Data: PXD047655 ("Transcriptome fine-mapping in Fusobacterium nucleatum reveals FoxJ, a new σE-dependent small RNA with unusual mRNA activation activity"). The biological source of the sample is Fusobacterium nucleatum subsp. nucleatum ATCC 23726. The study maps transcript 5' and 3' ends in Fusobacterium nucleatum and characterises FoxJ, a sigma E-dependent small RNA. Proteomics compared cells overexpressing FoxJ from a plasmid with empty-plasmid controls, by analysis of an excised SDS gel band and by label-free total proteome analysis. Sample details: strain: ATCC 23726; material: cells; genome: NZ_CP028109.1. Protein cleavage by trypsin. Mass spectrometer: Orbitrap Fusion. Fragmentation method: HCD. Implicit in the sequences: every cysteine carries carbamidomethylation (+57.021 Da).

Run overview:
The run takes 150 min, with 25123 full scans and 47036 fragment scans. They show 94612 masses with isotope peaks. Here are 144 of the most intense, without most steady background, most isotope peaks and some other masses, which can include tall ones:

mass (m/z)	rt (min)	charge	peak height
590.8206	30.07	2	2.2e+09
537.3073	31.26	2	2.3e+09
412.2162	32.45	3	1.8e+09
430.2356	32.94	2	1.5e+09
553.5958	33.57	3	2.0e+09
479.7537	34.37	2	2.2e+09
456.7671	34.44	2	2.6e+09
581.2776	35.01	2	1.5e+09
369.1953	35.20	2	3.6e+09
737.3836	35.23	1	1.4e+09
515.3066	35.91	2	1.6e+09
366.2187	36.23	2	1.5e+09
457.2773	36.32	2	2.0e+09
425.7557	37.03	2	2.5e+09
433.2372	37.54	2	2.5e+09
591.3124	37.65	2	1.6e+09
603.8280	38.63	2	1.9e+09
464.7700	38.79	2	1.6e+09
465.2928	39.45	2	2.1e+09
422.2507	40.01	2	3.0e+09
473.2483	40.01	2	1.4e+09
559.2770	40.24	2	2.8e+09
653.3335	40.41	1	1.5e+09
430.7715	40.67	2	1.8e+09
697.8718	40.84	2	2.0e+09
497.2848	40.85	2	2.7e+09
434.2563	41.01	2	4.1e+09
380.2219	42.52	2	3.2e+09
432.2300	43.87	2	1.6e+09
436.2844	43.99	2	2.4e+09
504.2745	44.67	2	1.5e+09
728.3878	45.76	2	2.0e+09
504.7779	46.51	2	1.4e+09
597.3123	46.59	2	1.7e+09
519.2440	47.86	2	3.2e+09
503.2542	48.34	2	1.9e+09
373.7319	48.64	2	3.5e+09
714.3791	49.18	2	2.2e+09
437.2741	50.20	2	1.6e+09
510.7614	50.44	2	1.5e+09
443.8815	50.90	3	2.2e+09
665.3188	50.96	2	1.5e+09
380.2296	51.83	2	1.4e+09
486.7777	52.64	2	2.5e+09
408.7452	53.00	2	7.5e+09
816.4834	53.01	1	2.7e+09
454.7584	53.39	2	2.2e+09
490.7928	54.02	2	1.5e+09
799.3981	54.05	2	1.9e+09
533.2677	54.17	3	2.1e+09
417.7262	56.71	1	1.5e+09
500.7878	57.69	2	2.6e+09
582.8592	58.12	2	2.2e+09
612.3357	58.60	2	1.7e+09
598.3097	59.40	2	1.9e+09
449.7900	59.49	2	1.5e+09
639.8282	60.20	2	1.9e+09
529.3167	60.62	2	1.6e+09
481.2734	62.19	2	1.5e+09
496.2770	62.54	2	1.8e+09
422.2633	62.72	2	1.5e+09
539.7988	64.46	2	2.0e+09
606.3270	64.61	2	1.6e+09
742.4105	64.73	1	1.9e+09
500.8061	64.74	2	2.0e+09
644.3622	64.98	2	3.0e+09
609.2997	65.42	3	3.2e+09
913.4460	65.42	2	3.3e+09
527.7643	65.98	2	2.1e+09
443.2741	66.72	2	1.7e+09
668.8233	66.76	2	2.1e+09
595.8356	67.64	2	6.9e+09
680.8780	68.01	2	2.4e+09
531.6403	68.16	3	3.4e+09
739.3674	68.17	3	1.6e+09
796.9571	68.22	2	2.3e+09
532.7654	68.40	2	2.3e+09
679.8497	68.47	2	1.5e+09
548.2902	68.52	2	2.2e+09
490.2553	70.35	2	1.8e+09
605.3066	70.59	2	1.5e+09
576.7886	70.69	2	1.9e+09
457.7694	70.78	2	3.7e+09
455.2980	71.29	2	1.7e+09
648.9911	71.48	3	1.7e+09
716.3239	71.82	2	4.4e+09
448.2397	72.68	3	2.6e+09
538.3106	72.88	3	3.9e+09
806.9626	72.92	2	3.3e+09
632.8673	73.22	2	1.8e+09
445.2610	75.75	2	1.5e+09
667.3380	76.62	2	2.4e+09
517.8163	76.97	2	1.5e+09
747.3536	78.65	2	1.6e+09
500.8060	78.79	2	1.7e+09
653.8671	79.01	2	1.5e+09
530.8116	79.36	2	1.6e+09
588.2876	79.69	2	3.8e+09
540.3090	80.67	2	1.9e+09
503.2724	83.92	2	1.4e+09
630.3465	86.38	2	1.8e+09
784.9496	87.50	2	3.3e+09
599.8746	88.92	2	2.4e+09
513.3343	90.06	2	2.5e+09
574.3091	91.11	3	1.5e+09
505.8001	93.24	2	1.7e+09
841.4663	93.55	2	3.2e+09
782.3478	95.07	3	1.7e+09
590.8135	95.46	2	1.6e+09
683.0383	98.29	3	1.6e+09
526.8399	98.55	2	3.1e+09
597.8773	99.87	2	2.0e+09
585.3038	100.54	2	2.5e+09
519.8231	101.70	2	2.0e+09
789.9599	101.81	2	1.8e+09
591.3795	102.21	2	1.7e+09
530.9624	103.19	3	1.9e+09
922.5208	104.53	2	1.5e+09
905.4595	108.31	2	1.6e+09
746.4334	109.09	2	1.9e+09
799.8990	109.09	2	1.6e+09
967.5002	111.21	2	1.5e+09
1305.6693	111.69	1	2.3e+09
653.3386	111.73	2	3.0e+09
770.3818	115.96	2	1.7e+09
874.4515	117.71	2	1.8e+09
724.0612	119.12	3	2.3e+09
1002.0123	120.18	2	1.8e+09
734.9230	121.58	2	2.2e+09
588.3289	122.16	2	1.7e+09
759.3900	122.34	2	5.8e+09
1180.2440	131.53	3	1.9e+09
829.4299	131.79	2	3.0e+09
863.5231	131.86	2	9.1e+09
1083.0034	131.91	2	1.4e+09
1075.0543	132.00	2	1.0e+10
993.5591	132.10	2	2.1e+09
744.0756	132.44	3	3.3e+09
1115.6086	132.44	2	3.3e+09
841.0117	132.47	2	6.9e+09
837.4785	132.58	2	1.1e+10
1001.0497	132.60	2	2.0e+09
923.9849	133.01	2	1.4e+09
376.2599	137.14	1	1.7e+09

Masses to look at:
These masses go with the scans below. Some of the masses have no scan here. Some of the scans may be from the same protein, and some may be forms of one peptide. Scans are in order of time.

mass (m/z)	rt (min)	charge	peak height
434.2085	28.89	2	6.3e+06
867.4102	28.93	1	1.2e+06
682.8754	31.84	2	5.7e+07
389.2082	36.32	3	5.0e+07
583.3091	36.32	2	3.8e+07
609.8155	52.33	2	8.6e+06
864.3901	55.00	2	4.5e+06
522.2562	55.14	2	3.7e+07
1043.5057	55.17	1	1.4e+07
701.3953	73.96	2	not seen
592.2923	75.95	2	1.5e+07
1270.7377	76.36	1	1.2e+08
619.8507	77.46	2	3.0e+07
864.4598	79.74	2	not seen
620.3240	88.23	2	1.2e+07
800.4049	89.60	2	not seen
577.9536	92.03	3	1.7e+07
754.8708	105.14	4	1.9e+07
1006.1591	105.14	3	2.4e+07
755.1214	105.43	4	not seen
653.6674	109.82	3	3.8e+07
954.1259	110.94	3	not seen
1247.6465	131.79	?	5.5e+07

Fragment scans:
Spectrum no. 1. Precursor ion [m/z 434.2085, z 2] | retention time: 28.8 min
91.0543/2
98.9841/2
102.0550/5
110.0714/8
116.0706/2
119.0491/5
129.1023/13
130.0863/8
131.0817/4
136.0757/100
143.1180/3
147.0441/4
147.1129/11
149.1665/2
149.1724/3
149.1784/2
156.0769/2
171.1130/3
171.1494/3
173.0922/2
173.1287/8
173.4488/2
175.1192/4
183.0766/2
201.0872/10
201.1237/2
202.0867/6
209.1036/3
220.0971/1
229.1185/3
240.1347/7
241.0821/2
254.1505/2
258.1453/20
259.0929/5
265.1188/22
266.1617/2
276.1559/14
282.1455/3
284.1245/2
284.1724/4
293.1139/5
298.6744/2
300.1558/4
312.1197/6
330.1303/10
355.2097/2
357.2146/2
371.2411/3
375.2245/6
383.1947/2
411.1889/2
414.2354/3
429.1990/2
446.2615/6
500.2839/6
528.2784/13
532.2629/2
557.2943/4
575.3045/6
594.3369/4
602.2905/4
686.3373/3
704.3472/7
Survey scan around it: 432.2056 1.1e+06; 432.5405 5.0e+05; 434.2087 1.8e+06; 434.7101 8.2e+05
Best match: YEEAVEK
Reliability: very likely, 95%
Source protein: Tetratricopeptide repeat protein (HMPREF0397_0477, D5RB92)
Explained peaks:
E immonium: 102.0550
y1-H2O: 129.1023
y1-NH3: 130.0863
Y immonium: 136.0757
int(AV-CO): 143.1180
y1: 147.1129
int(AV): 171.1130
int(EA-CO): 173.0922
int(EA-H2O): 183.0766
int(EA): 201.0872
int(VE-CO): 201.1237
int(VE): 229.1185
int(EE-H2O): 241.0821
y2-H2O: 258.1453
int(EE): 259.0929
a2: 265.1188
y2: 276.1559
int(EAV-H2O): 282.1455
b2: 293.1139
int(EAV): 300.1558
int(EEA-H2O): 312.1197
int(EEA): 330.1303
y3-H2O: 357.2146
y3: 375.2245
int(EEAV): 429.1990
y4: 446.2615
y5-H2O: 557.2943
y5: 575.3045
y6-H2O: 686.3373
y6: 704.3472

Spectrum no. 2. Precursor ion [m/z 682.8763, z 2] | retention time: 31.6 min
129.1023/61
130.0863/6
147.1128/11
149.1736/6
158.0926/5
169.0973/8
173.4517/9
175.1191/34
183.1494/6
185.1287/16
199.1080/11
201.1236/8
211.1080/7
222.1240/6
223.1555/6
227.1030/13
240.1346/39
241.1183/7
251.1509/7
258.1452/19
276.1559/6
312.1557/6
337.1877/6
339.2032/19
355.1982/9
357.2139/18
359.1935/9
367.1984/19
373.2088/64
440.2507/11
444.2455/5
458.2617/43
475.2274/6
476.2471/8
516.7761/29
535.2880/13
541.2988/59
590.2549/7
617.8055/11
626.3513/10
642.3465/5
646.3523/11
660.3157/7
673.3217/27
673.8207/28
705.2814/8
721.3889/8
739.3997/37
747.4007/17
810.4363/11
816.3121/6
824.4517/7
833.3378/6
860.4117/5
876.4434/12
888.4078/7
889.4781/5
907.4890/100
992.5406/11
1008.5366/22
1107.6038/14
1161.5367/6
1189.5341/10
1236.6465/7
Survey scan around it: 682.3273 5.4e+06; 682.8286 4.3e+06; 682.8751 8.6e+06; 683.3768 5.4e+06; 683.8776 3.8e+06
Best match: unknown

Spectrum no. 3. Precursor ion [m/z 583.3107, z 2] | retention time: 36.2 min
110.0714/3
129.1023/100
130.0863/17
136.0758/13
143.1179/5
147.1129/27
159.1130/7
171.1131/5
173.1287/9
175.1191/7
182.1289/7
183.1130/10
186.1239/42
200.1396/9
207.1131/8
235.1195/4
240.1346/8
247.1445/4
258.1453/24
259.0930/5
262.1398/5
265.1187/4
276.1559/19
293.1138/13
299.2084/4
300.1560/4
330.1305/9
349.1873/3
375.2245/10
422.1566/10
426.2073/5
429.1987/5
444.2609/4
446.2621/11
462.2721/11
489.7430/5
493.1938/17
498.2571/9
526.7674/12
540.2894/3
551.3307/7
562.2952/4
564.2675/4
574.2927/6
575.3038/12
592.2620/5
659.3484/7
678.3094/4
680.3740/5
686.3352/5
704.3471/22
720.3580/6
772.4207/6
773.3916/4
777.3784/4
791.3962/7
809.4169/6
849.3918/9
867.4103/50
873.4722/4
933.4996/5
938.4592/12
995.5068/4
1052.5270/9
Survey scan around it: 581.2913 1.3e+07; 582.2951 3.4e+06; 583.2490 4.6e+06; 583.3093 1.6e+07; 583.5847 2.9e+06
Against scan 1, this peptide measures about 298.20 Da heavier. The peaks in common include that scan's y1, y2, y3, y4, y5 and y6.
Best match: LGKYEEAVEK
Reliability: very likely, 95%
Source protein: Tetratricopeptide repeat protein (HMPREF0397_0477, D5RB92)
Explained peaks:
y1-H2O: 129.1023
y1-NH3: 130.0863
Y immonium: 136.0758
a2: 143.1179
y1: 147.1129
b2: 171.1131
int(GK): 186.1239
y2-H2O: 258.1453
int(EE): 259.0930
int(YE-CO): 265.1187
y2: 276.1559
int(YE): 293.1138
b3: 299.2084
int(EAV): 300.1560
int(EEA): 330.1305
int(GKY): 349.1873
y3: 375.2245
int(YEE): 422.1566
int(EEAV): 429.1987
b4-H2O: 444.2609
y4: 446.2621
b4: 462.2721
y8-NH3²⁺: 489.7430
int(YEEA): 493.1938
y8²⁺: 498.2571
y9²⁺: 526.7674
y5: 575.3038
y6-H2O: 686.3352
y6: 704.3471
b6: 720.3580
b7-H2O: 773.3916
b7: 791.3962
y7: 867.4103
y8: 995.5068
y9: 1052.5270

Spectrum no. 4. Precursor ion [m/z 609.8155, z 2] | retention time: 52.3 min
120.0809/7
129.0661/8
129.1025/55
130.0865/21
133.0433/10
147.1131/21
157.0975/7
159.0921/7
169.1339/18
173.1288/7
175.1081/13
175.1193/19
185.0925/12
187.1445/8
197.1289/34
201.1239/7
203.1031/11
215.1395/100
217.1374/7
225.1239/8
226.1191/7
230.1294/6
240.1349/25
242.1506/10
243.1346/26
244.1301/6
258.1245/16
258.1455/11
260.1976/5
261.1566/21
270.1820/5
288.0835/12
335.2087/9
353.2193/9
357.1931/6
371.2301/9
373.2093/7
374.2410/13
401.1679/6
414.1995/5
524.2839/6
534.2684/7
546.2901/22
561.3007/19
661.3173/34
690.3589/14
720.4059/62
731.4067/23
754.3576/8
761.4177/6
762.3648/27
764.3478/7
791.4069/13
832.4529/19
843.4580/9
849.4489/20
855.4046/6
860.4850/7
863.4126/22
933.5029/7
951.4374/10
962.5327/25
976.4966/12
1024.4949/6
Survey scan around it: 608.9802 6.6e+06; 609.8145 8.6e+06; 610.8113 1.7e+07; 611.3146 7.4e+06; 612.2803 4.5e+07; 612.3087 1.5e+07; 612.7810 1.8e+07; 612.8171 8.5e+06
Best match: EILTTN(+0.98)GDLNK
Reliability: near certain, 99%
Source protein: DUF4367 domain-containing protein (HMPREF0397_0605, D5RBM0)
Explained peaks:
y1-H2O: 129.1025
y1-NH3: 130.0865
y1: 147.1131
a2: 215.1395
b2-H2O: 225.1239
b2: 243.1346
y2-NH3: 244.1301
y2: 261.1566
int(N(+0.98)GD): 288.0835
y3: 374.2410
int(N(+0.98)GDL): 401.1679
y5: 546.2901
y6: 661.3173
y7: 762.3648
y8: 863.4126
y9: 976.4966

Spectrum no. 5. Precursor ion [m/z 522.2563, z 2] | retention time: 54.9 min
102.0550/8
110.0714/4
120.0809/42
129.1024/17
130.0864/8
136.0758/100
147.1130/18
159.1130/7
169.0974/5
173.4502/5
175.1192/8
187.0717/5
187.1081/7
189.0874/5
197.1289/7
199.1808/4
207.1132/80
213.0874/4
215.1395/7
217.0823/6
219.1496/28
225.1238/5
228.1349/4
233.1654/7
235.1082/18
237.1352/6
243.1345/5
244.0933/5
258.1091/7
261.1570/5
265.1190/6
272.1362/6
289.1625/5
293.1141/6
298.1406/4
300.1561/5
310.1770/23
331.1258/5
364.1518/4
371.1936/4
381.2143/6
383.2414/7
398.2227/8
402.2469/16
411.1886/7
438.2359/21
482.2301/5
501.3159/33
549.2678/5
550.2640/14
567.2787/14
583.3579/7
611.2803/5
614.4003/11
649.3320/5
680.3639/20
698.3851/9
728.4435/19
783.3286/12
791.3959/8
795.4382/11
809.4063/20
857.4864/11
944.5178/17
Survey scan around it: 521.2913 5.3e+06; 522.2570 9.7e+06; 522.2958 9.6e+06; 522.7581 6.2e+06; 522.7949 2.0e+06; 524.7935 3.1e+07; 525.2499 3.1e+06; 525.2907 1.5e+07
Best match: AYELEGAYK
Reliability: near certain, 99%
Source protein: Tetratricopeptide repeat protein (HMPREF0397_0477, D5RB92)
Explained peaks:
E immonium: 102.0550
y1-H2O: 129.1024
y1-NH3: 130.0864
Y immonium: 136.0758
y1: 147.1130
int(EG): 187.0717
a2: 207.1132
int(EL-CO): 215.1395
int(EL-H2O): 225.1238
b2: 235.1082
int(EL): 243.1345
int(EGA): 258.1091
int(YE-CO): 265.1190
int(YE): 293.1141
int(LEG): 300.1561
y2: 310.1770
b3: 364.1518
int(LEGA): 371.1936
y3: 381.2143
y4: 438.2359
y5-H2O: 549.2678
y5: 567.2787
y6: 680.3639
y7-H2O: 791.3959
y7: 809.4063
Likely co-fragmented peptide: VSENIVLNR/2 at m/z 522.30, with y1 175.1192, b2 187.1081, y2 289.1625, y3 402.2469, y4 501.3159, y5 614.4003, y6 728.4435, y7 857.4864, y8 944.5178

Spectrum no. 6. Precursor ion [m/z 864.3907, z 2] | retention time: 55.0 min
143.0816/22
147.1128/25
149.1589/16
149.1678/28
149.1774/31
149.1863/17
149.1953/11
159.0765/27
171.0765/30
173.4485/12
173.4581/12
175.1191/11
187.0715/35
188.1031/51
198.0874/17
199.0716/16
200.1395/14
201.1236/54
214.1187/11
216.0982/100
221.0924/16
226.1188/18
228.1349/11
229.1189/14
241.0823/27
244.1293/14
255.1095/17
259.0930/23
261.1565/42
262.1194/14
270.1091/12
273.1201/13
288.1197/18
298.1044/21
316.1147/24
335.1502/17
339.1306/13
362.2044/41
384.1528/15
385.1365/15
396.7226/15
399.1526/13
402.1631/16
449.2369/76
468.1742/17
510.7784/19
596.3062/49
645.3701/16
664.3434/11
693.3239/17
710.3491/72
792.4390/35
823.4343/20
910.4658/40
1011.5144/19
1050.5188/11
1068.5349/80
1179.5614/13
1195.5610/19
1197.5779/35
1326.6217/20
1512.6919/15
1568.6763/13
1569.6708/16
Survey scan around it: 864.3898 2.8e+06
Best match: NTGEEEGTSINFSTNK
Reliability: near certain, 99%
Source protein: DUF4367 domain-containing protein (HMPREF0397_0605, D5RBM0)
Explained peaks:
y1: 147.1128
int(TG): 159.0765
int(GE): 187.0715
a2: 188.1031
b2-H2O: 198.0874
b2-NH3: 199.0716
int(IN-CO): 200.1395
int(SI): 201.1236
b2: 216.0982
int(IN): 228.1349
int(EE-H2O): 241.0823
y2-NH3: 244.1293
b3-H2O: 255.1095
int(EE): 259.0930
y2: 261.1565
int(NF): 262.1194
int(TGE-H2O): 270.1091
b3: 273.1201
int(TGE): 288.1197
int(GEE-H2O): 298.1044
int(GEE): 316.1147
y3: 362.2044
b4-H2O: 384.1528
b4-NH3: 385.1365
b4: 402.1631
y4: 449.2369
y5: 596.3062
y6-NH3: 693.3239
y6: 710.3491
y7: 823.4343
y8: 910.4658
y9: 1011.5144
y10-H2O: 1050.5188
y10: 1068.5349
y11-H2O: 1179.5614
y11: 1197.5779
y12: 1326.6217
y14: 1512.6919

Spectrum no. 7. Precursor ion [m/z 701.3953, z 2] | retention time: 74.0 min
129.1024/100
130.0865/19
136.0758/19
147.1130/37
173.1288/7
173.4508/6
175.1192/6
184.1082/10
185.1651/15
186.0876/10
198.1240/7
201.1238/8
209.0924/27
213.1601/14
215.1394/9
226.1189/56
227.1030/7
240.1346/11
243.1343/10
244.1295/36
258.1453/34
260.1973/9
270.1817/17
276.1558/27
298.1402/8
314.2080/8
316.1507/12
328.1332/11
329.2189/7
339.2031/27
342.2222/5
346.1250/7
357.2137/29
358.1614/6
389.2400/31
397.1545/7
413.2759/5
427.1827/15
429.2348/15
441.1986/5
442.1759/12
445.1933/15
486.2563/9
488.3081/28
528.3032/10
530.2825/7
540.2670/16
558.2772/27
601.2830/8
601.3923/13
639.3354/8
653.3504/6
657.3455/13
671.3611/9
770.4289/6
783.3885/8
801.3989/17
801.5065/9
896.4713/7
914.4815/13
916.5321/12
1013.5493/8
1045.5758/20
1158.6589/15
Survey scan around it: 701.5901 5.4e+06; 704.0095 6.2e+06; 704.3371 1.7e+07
Best match: DKLEDTVIVIEK
Reliability: near certain, 99%
Source protein: DUF4367 domain-containing protein (HMPREF0397_0605, D5RBM0)
Explained peaks:
y1-H2O: 129.1024
y1-NH3: 130.0865
y1: 147.1130
int(TV-CO): 173.1288
int(VI-CO): 185.1651
int(TV): 201.1238
int(VI): 213.1601
int(LE-CO): 215.1394
b2-H2O: 226.1189
b2-NH3: 227.1030
int(LE): 243.1343
b2: 244.1295
y2-H2O: 258.1453
y2: 276.1558
int(DTV-H2O): 298.1402
int(TVI): 314.2080
int(DTV): 316.1507
a3: 329.2189
b3-H2O: 339.2031
y6-NH3²⁺: 342.2222
int(EDT): 346.1250
b3: 357.2137
int(LED): 358.1614
y3: 389.2400
int(TVIV): 413.2759
int(DTVI): 429.2348
int(EDTV): 445.1933
b4: 486.2563
y4: 488.3081
b5: 601.2830
y5: 601.3923
b7-H2O: 783.3885
b7: 801.3989
y7: 801.5065
b8-H2O: 896.4713
b8: 914.4815
y8: 916.5321
b9: 1013.5493
y9: 1045.5758
y10: 1158.6589

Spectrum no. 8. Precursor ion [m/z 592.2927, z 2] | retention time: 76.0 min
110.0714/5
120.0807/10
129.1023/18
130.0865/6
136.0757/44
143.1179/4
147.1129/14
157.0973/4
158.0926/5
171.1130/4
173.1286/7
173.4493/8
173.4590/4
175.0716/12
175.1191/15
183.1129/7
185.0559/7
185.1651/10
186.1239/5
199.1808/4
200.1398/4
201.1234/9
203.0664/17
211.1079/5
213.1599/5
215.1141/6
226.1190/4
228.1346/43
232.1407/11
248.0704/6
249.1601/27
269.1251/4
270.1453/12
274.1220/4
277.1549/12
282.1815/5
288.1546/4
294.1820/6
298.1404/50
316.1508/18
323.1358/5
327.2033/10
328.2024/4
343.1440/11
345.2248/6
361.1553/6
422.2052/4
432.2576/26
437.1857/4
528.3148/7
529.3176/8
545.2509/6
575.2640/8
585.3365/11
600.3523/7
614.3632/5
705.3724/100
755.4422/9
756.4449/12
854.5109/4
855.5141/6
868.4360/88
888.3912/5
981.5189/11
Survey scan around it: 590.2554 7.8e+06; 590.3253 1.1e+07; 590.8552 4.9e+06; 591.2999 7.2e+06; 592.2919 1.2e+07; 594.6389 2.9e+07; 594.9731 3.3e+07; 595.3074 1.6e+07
Best match: DSLYICSIGR
Reliability: near certain, 99%
Source protein: Tetratricopeptide repeat protein (HMPREF0397_0477, D5RB92)
Explained peaks:
Y immonium: 136.0757
int(IG-CO): 143.1179
y1-NH3: 158.0926
int(IG): 171.1130
int(SL-CO): 173.1286
a2: 175.0716
y1: 175.1191
int(SL-H2O): 183.1129
b2-H2O: 185.0559
int(SL): 201.1234
b2: 203.0664
y2-NH3: 215.1141
y2: 232.1407
int(CS): 248.0704
int(LY-CO): 249.1601
int(IC): 274.1220
int(LY): 277.1549
a3: 288.1546
b3-H2O: 298.1404
b3: 316.1508
y3-NH3: 328.2024
int(ICS-H2O): 343.1440
y3: 345.2248
int(ICS): 361.1553
y4: 432.2576
int(YIC): 437.1857
y5-NH3: 575.2640
y6: 705.3724
y7: 868.4360
y8: 981.5189

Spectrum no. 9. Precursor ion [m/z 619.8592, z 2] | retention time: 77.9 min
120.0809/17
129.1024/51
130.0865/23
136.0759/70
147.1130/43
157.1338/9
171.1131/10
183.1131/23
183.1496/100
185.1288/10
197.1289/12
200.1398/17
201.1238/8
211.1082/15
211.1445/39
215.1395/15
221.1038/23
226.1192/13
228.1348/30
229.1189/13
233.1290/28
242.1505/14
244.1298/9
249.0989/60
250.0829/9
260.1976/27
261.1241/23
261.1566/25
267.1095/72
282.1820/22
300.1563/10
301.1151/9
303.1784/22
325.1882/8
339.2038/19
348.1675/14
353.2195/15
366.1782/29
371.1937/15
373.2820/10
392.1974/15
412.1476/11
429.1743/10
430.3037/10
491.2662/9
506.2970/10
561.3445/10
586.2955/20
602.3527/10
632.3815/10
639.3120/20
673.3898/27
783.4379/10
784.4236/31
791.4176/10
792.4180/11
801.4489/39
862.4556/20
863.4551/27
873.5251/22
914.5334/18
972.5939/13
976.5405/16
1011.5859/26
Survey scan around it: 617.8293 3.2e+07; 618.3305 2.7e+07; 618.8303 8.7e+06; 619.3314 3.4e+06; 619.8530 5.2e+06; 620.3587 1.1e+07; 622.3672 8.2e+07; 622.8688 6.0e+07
Best match: INPIQANDILK
Reliability: near certain, 99%
Source protein: HD domain-containing protein (HMPREF0397_1140, D5RD55)
Explained peaks:
y1-H2O: 129.1024
y1-NH3: 130.0865
y1: 147.1130
a2: 200.1398
b2-NH3: 211.1082
b2: 228.1348
y2: 260.1976
int(AND): 301.1151
b3: 325.1882
int(PIQ): 339.2038
y3: 373.2820
int(QAND): 429.1743
y9²⁺: 506.2970
y5: 602.3527
int(PIQAND): 639.3120
y6: 673.3898
y7-H2O: 783.4379
y7-NH3: 784.4236
y7: 801.4489
y8: 914.5334
y9: 1011.5859

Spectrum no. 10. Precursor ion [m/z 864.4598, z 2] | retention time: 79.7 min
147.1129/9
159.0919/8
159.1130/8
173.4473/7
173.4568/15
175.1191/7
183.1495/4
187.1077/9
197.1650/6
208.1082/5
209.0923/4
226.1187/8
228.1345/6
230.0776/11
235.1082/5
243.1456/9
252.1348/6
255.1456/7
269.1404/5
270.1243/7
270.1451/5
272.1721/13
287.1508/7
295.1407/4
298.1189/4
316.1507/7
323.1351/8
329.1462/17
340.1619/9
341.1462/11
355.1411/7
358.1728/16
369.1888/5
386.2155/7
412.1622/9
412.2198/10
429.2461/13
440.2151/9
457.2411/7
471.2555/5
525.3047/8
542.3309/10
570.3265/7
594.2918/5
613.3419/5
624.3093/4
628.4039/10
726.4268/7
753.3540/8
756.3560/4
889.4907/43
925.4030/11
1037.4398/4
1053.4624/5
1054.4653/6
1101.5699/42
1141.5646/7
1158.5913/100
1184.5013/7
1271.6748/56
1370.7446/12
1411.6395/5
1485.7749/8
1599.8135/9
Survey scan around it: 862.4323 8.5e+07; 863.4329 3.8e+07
Best match: KNDVLGPDYLNLNPR
Reliability: near certain, 99%
Source protein: DUF4367 domain-containing protein (HMPREF0397_0605, D5RBM0)
Explained peaks:
y1: 175.1191
b2-NH3: 226.1187
int(LN): 228.1345
int(ND): 230.0776
b2: 243.1456
y2-NH3: 255.1456
y2: 272.1721
int(NDV): 329.1462
b3-H2O: 340.1619
b3-NH3: 341.1462
b3: 358.1728
y3-NH3: 369.1888
y3: 386.2155
a4: 429.2461
b4-NH3: 440.2151
b4: 457.2411
a5: 542.3309
b5: 570.3265
y5: 613.3419
y6: 726.4268
y7: 889.4907
y9: 1101.5699
y10-NH3: 1141.5646
y10: 1158.5913
y11: 1271.6748
y12: 1370.7446
y13: 1485.7749
y14: 1599.8135

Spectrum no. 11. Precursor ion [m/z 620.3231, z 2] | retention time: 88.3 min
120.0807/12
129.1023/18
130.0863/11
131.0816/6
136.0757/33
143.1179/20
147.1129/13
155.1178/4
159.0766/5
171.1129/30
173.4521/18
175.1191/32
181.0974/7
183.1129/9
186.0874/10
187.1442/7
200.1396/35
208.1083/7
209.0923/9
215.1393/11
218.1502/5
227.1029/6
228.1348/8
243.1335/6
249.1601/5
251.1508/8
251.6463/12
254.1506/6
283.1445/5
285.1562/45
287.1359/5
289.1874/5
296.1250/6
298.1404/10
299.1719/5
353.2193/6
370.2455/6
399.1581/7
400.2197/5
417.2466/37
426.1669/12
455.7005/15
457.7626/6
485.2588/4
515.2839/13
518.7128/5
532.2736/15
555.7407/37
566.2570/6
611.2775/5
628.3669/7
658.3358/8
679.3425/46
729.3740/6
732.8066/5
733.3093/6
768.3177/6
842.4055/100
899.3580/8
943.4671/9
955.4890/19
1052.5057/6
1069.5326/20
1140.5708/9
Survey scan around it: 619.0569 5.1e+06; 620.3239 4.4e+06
Best match: VANIYFDLER
Reliability: near certain, 99%
Source protein: Tetratricopeptide repeat protein (HMPREF0397_0477, D5RB92)
Explained peaks:
F immonium: 120.0807
Y immonium: 136.0757
a2: 143.1179
b2: 171.1129
y1: 175.1191
int(AN): 186.0874
int(NI-CO): 200.1396
int(LE-CO): 215.1393
int(NI): 228.1348
int(LE): 243.1335
b3: 285.1562
y2-NH3: 287.1359
int(ANI): 299.1719
y3-NH3: 400.2197
y3: 417.2466
int(YFD): 426.1669
y4: 532.2736
y5: 679.3425
y6: 842.4055
y7: 955.4890
y8-NH3: 1052.5057
y8: 1069.5326
y9: 1140.5708

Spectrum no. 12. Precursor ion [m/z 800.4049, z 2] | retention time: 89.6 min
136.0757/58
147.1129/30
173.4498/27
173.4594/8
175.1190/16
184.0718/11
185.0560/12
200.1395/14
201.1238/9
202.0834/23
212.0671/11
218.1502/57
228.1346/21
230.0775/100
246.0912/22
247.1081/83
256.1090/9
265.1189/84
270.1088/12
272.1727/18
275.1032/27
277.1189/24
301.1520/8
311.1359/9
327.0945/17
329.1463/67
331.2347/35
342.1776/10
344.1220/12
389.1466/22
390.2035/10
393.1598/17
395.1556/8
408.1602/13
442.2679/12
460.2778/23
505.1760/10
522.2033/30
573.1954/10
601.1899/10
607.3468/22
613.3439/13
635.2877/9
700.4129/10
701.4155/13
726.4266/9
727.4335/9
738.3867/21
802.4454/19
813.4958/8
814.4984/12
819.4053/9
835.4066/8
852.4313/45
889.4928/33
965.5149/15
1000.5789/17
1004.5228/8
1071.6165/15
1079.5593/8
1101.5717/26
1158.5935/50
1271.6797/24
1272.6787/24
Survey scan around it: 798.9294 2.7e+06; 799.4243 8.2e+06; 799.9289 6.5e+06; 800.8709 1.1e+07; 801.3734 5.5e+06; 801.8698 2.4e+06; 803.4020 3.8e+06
Relative to scan 10, the neutral mass is about 128.11 Da lighter. Recurring here: that scan's y1, y2, y5, y6, y7, y9, y10 and y11.
Best match: NDVLGPDYLNLNPR
Reliability: very likely, 90%
Source protein: DUF4367 domain-containing protein (HMPREF0397_0605, D5RBM0)
Explained peaks:
Y immonium: 136.0757
y1: 175.1190
a2: 202.0834
b2-H2O: 212.0671
b2: 230.0775
int(GPD): 270.1088
y2: 272.1727
a3: 301.1520
b3-H2O: 311.1359
b3: 329.1463
int(NLN): 342.1776
y5: 613.3439
y6: 726.4266
y7: 889.4928
y8: 1004.5228
y9: 1101.5717
y10: 1158.5935
y11: 1271.6797
y11 isotope: 1272.6787

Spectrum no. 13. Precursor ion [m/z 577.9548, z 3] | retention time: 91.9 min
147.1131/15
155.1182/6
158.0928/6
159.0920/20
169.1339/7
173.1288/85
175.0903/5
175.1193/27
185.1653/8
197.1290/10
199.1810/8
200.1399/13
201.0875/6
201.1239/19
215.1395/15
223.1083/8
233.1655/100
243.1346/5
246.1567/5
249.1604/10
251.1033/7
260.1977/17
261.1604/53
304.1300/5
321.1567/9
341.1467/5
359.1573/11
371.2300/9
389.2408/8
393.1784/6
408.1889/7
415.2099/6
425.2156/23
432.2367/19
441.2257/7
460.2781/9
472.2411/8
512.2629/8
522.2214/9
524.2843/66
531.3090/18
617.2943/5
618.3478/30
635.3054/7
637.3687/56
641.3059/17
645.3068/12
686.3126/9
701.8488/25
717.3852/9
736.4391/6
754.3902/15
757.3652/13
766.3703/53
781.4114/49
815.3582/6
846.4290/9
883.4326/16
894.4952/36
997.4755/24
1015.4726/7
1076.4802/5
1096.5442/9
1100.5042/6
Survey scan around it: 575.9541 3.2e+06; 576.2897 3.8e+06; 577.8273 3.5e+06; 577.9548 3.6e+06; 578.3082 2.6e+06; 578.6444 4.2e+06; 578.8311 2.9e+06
Best match: SIELGRDDEWVWAR
Reliability: near certain, 99%
Source protein: Tetratricopeptide repeat protein (HMPREF0397_0477, D5RB92)
Explained peaks:
y1-NH3: 158.0928
W immonium: 159.0920
a2: 173.1288
y1: 175.1193
b2: 201.1239
y2: 246.1567
y3-NH3: 415.2099
y3: 432.2367
y4: 531.3090
y10²⁺: 645.3068
y11²⁺: 701.8488
y5: 717.3852
y12-H2O²⁺: 757.3652
y12²⁺: 766.3703
y6: 846.4290
b9: 1015.4726
y8: 1076.4802
Likely co-fragmented peptide: FGVHAELENVIVSYR/3 at m/z 578.31, with y3 425.2156, b4 441.2257, b5 512.2629, y4 524.2843, y5 637.3687, b6 641.3059, y6 736.4391, b7 754.3902, b8 883.4326, b9 997.4755, b10 1096.5442

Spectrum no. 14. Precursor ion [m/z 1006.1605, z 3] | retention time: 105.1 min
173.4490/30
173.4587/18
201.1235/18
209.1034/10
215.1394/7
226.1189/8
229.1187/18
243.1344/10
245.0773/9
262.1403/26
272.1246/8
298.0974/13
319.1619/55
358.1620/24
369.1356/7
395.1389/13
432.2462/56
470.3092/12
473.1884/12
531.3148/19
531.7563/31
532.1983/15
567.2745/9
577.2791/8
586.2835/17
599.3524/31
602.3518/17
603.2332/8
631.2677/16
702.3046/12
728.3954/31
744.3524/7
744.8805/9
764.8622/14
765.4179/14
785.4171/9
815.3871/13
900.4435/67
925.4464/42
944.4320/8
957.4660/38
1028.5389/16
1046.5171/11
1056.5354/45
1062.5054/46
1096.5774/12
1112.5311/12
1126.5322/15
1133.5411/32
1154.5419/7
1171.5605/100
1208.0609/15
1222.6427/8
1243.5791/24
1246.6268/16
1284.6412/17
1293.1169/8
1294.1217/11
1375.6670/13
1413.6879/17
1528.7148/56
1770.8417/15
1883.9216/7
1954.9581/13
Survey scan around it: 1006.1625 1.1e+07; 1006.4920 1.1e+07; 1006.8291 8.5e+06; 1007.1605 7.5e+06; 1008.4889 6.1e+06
Best match: RLSLEEGDGVDLEDLELAHCYAVLGDK
Reliability: toss-up, 50%
Other candidates: RLSLEEGDGVDLEDIELAHCYAVLGDK [toss-up, 50%]
These differ only by I and L, which have the same mass.
Source protein: Tetratricopeptide repeat protein (HMPREF0397_0477, D5RB92)
Explained peaks, assuming the first:
int(LS): 201.1235
int(AH): 209.1034
int(LE-CO): 215.1394
int(DL): 229.1187
int(LE): 243.1344
int(ED): 245.0773
y2: 262.1403
int(DGV): 272.1246
int(HC): 298.0974
y3: 319.1619
int(DLE): 358.1620
int(AHC): 369.1356
int(CYA): 395.1389
y4: 432.2462
b4: 470.3092
int(DLED): 473.1884
y5: 531.3148
y9²⁺: 531.7563
int(AHCY): 532.1983
y10²⁺: 567.2745
b11-H2O²⁺: 577.2791
b11²⁺: 586.2835
b5: 599.3524
y6: 602.3518
b6: 728.3954
y13²⁺: 744.8805
b14²⁺: 764.8622
y7: 765.4179
b7: 785.4171
b8: 900.4435
y8: 925.4464
b9: 957.4660
a10: 1028.5389
b19²⁺: 1046.5171
b10: 1056.5354
y9: 1062.5054
b20²⁺: 1126.5322
y10: 1133.5411
b11-NH3: 1154.5419
b11: 1171.5605
b21²⁺: 1208.0609
b22²⁺: 1243.5791
y11: 1246.6268
b12: 1284.6412
b23²⁺: 1293.1169
y12: 1375.6670
b13: 1413.6879
b14: 1528.7148
b16: 1770.8417
b17: 1883.9216
b18: 1954.9581

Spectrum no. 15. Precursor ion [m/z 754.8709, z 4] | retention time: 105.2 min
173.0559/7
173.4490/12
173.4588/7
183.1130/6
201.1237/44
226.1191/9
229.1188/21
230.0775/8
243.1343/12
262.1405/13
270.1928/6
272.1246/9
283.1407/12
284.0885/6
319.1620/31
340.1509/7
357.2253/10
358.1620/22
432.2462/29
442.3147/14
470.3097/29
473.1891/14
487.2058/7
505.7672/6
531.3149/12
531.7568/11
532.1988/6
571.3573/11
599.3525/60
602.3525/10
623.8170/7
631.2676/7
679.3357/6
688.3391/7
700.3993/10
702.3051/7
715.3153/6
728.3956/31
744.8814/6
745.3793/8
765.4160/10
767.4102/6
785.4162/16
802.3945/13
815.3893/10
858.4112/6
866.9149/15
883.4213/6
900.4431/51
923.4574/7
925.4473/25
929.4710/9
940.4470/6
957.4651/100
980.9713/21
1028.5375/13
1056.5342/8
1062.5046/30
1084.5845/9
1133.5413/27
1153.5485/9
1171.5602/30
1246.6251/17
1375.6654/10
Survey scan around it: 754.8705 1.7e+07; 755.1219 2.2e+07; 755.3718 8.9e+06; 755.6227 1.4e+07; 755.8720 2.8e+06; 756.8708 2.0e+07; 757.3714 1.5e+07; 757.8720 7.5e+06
Best match: RLSLEEGDGVDLEDLELAHCYAVLGDK
Reliability: toss-up, 50%
Other candidates: RLSLEEGDGVDLEDIELAHCYAVLGDK [toss-up, 50%]
These differ only by I and L, which have the same mass.
Source protein: Tetratricopeptide repeat protein (HMPREF0397_0477, D5RB92)
Explained peaks, assuming the first:
int(GD): 173.0559
int(LS-H2O): 183.1130
int(LS): 201.1237
int(DL): 229.1188
int(GDG): 230.0775
int(LE): 243.1343
y2: 262.1405
b2: 270.1928
int(DGV): 272.1246
y3: 319.1620
int(DLE-H2O): 340.1509
b3: 357.2253
int(DLE): 358.1620
y4: 432.2462
a4: 442.3147
b4: 470.3097
int(DLED): 473.1891
int(EDLE): 487.2058
y5: 531.3149
y9²⁺: 531.7568
int(AHCY): 532.1988
a5: 571.3573
b5: 599.3525
y6: 602.3525
y11²⁺: 623.8170
y12-H2O²⁺: 679.3357
y12²⁺: 688.3391
a6: 700.3993
b6: 728.3956
y13²⁺: 744.8814
y13²⁺ isotope: 745.3793
y7: 765.4160
b7-H2O: 767.4102
b7: 785.4162
y14²⁺: 802.3945
y15²⁺: 866.9149
b8-NH3: 883.4213
b8: 900.4431
y16²⁺: 923.4574
y8: 925.4473
a9: 929.4710
b9-NH3: 940.4470
b9: 957.4651
y17²⁺: 980.9713
a10: 1028.5375
b10: 1056.5342
y9: 1062.5046
y10: 1133.5413
b11-H2O: 1153.5485
b11: 1171.5602
y11: 1246.6251
y12: 1375.6654

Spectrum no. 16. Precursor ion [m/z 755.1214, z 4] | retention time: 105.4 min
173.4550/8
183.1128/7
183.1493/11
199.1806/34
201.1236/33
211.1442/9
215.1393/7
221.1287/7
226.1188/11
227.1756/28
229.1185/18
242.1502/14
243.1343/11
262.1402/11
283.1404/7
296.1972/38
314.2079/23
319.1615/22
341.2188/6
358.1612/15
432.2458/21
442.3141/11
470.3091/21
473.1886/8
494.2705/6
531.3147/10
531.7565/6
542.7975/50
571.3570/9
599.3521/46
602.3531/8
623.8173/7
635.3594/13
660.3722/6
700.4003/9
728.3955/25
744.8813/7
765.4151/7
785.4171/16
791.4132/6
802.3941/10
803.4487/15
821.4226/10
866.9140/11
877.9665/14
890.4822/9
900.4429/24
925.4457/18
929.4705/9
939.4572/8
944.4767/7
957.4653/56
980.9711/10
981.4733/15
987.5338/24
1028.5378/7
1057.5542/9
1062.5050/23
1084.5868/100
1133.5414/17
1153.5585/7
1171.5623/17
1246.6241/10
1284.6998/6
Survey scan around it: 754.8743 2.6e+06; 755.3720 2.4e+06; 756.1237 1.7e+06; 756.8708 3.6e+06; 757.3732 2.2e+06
Best match: RLSLEEGDGVDLEDLELAHCYAVLGDK at M+1
Reliability: likely, 70%
Other candidates: RLSLEEGDGVDLEDIELAHCYAVLGDK at M+1 [long shot, 30%]
These differ only by I and L, which have the same mass.
Source protein: Tetratricopeptide repeat protein (HMPREF0397_0477, D5RB92)
Explained peaks, assuming the first:
y2: 262.1402
int(LSL-H2O): 296.1972
int(LSL): 314.2079
y3: 319.1615
int(AVLG): 341.2188
int(DLE): 358.1612
y4: 432.2458
a4: 442.3141
b4: 470.3091
int(DLED): 473.1886
y5: 531.3147
y9²⁺: 531.7565
a5: 571.3570
b5: 599.3521
y6: 602.3531
y11²⁺: 623.8173
a6: 700.4003
b6: 728.3955
y13²⁺: 744.8813
y7: 765.4151
b7: 785.4171
y14²⁺: 802.3941
y15²⁺: 866.9140
b8: 900.4429
y8: 925.4457
a9: 929.4705
b9-H2O: 939.4572
b9: 957.4653
y17²⁺: 980.9711
y17²⁺ isotope: 981.4733
y9: 1062.5050
y10: 1133.5414
b11-H2O: 1153.5585
b11: 1171.5623
y11: 1246.6241

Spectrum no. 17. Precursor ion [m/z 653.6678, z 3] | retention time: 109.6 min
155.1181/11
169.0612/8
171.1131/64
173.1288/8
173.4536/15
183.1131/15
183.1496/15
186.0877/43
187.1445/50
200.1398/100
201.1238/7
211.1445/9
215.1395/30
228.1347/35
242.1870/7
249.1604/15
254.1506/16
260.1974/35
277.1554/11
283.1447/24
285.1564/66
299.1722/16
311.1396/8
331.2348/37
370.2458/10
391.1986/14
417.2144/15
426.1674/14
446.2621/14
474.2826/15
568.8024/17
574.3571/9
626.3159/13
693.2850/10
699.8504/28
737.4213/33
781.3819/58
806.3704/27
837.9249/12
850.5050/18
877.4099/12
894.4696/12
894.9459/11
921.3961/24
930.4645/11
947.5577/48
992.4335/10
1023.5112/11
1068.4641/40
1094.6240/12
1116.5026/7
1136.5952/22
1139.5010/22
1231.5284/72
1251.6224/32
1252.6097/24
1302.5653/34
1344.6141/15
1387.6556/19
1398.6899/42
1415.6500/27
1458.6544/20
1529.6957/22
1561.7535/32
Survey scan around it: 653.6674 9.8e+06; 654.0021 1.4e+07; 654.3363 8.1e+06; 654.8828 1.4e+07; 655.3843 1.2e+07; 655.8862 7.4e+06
Relative to scan 11, the neutral mass is about 719.35 Da heavier. Recurring here: that scan's b2 and b3. Moved by the same mass: scan 11's y1 to 894.4696 (y7 here), y3 to 1136.5952 (y9 here), y4 to 1251.6224 (y10 here), y5 to 1398.6899 (y11 here), y6 to 1561.7535 (y12 here).
Best match: VANIYFDLERYEDALK
Reliability: near certain, 99%
Source protein: Tetratricopeptide repeat protein (HMPREF0397_0477, D5RB92)
Explained peaks:
b2: 171.1131
y2-H2O: 242.1870
y2: 260.1974
b3: 285.1564
int(ANI): 299.1722
y3: 331.2348
int(NIY): 391.1986
int(YFD): 426.1674
y4: 446.2621
y9²⁺: 568.8024
y10²⁺: 626.3159
y11²⁺: 699.8504
y12²⁺: 781.3819
b7-NH3: 806.3704
y13²⁺: 837.9249
y7: 894.4696
y14²⁺: 894.9459
y15²⁺: 930.4645
y8: 1023.5112
y9: 1136.5952
y10: 1251.6224
y11: 1398.6899
y12: 1561.7535

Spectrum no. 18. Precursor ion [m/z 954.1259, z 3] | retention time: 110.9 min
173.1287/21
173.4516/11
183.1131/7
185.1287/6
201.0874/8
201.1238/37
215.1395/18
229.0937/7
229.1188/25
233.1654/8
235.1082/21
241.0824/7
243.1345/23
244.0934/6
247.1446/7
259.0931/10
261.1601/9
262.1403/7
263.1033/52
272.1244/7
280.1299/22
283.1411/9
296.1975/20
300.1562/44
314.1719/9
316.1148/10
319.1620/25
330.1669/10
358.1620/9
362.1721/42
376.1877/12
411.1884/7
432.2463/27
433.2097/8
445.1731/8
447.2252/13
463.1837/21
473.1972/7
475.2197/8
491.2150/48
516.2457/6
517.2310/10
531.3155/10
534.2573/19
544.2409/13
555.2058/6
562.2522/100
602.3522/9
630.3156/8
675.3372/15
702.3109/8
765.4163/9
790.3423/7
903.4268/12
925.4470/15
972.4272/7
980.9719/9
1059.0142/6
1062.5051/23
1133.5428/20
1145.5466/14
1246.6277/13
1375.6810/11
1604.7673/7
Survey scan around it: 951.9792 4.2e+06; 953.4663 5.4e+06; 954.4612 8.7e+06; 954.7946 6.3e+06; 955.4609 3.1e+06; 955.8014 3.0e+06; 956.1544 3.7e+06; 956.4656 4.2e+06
Best match: LSLEEGDGVDLEDLELAHCYAVLGDK
Reliability: toss-up, 50%
Other candidates: LSLEEGDGVDLEDIELAHCYAVLGDK [toss-up, 50%]
These differ only by I and L, which have the same mass.
Source protein: Tetratricopeptide repeat protein (HMPREF0397_0477, D5RB92)
Explained peaks, assuming the first:
a2: 173.1287
b2-H2O: 183.1131
b2: 201.1238
y2: 262.1403
int(DGV): 272.1244
b3-H2O: 296.1975
int(ELA): 314.1719
int(EEG): 316.1148
y3: 319.1620
int(SLE): 330.1669
int(DLE): 358.1620
y4: 432.2463
y5: 531.3155
y6: 602.3522
y7: 765.4163
y8: 925.4470
y17²⁺: 980.9719
y19²⁺: 1059.0142
y9: 1062.5051
y10: 1133.5428
y11: 1246.6277
y12: 1375.6810

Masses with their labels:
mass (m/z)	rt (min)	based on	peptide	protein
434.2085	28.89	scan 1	YEEAVEK	Tetratricopeptide repeat protein (D5RB92)
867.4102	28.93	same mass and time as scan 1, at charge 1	YEEAVEK	Tetratricopeptide repeat protein (D5RB92)
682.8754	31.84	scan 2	not assigned	-
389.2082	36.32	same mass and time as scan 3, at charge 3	LGKYEEAVEK	Tetratricopeptide repeat protein (D5RB92)
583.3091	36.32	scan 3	LGKYEEAVEK	Tetratricopeptide repeat protein (D5RB92)
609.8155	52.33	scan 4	EILTTN(+0.98)GDLNK	DUF4367 domain-containing protein (D5RBM0)
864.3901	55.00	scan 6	NTGEEEGTSINFSTNK	DUF4367 domain-containing protein (D5RBM0)
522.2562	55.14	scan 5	AYELEGAYK	Tetratricopeptide repeat protein (D5RB92)
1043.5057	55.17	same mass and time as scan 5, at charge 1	AYELEGAYK	Tetratricopeptide repeat protein (D5RB92)
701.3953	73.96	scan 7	DKLEDTVIVIEK	DUF4367 domain-containing protein (D5RBM0)
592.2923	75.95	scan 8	DSLYICSIGR	Tetratricopeptide repeat protein (D5RB92)
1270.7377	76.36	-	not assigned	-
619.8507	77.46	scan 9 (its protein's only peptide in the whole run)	INPIQANDILK	HD domain-containing protein (D5RD55) (rests on one peptide)
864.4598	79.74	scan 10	KNDVLGPDYLNLNPR	DUF4367 domain-containing protein (D5RBM0)
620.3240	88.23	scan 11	VANIYFDLER	Tetratricopeptide repeat protein (D5RB92)
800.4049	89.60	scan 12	NDVLGPDYLNLNPR	DUF4367 domain-containing protein (D5RBM0)
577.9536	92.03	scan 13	SIELGRDDEWVWAR	Tetratricopeptide repeat protein (D5RB92)
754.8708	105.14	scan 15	RLSLEEGDGVDLEDLELAHCYAVLGDK (I or L uncertain)	Tetratricopeptide repeat protein (D5RB92)
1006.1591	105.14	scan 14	RLSLEEGDGVDLEDLELAHCYAVLGDK (I or L uncertain)	Tetratricopeptide repeat protein (D5RB92)
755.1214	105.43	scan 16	RLSLEEGDGVDLEDLELAHCYAVLGDK at M+1 (I or L uncertain)	Tetratricopeptide repeat protein (D5RB92)
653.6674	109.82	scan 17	VANIYFDLERYEDALK	Tetratricopeptide repeat protein (D5RB92)
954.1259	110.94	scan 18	LSLEEGDGVDLEDLELAHCYAVLGDK (I or L uncertain)	Tetratricopeptide repeat protein (D5RB92)
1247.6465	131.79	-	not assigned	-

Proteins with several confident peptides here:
- Scans 1, 3, 5, 8, 11, 13, 14, 15, 16, 17 and 18: 9 peptides of Tetratricopeptide repeat protein (HMPREF0397_0477, D5RB92). These scans cover residues 670-699, 704-712, 716-725, 730-739 and 745-771 of its 813 residues.
- Scans 4, 6, 7, 10 and 12: 5 peptides of DUF4367 domain-containing protein (HMPREF0397_0605, D5RBM0). These scans cover residues 41-63, 71-85 and 176-191 of its 239 residues.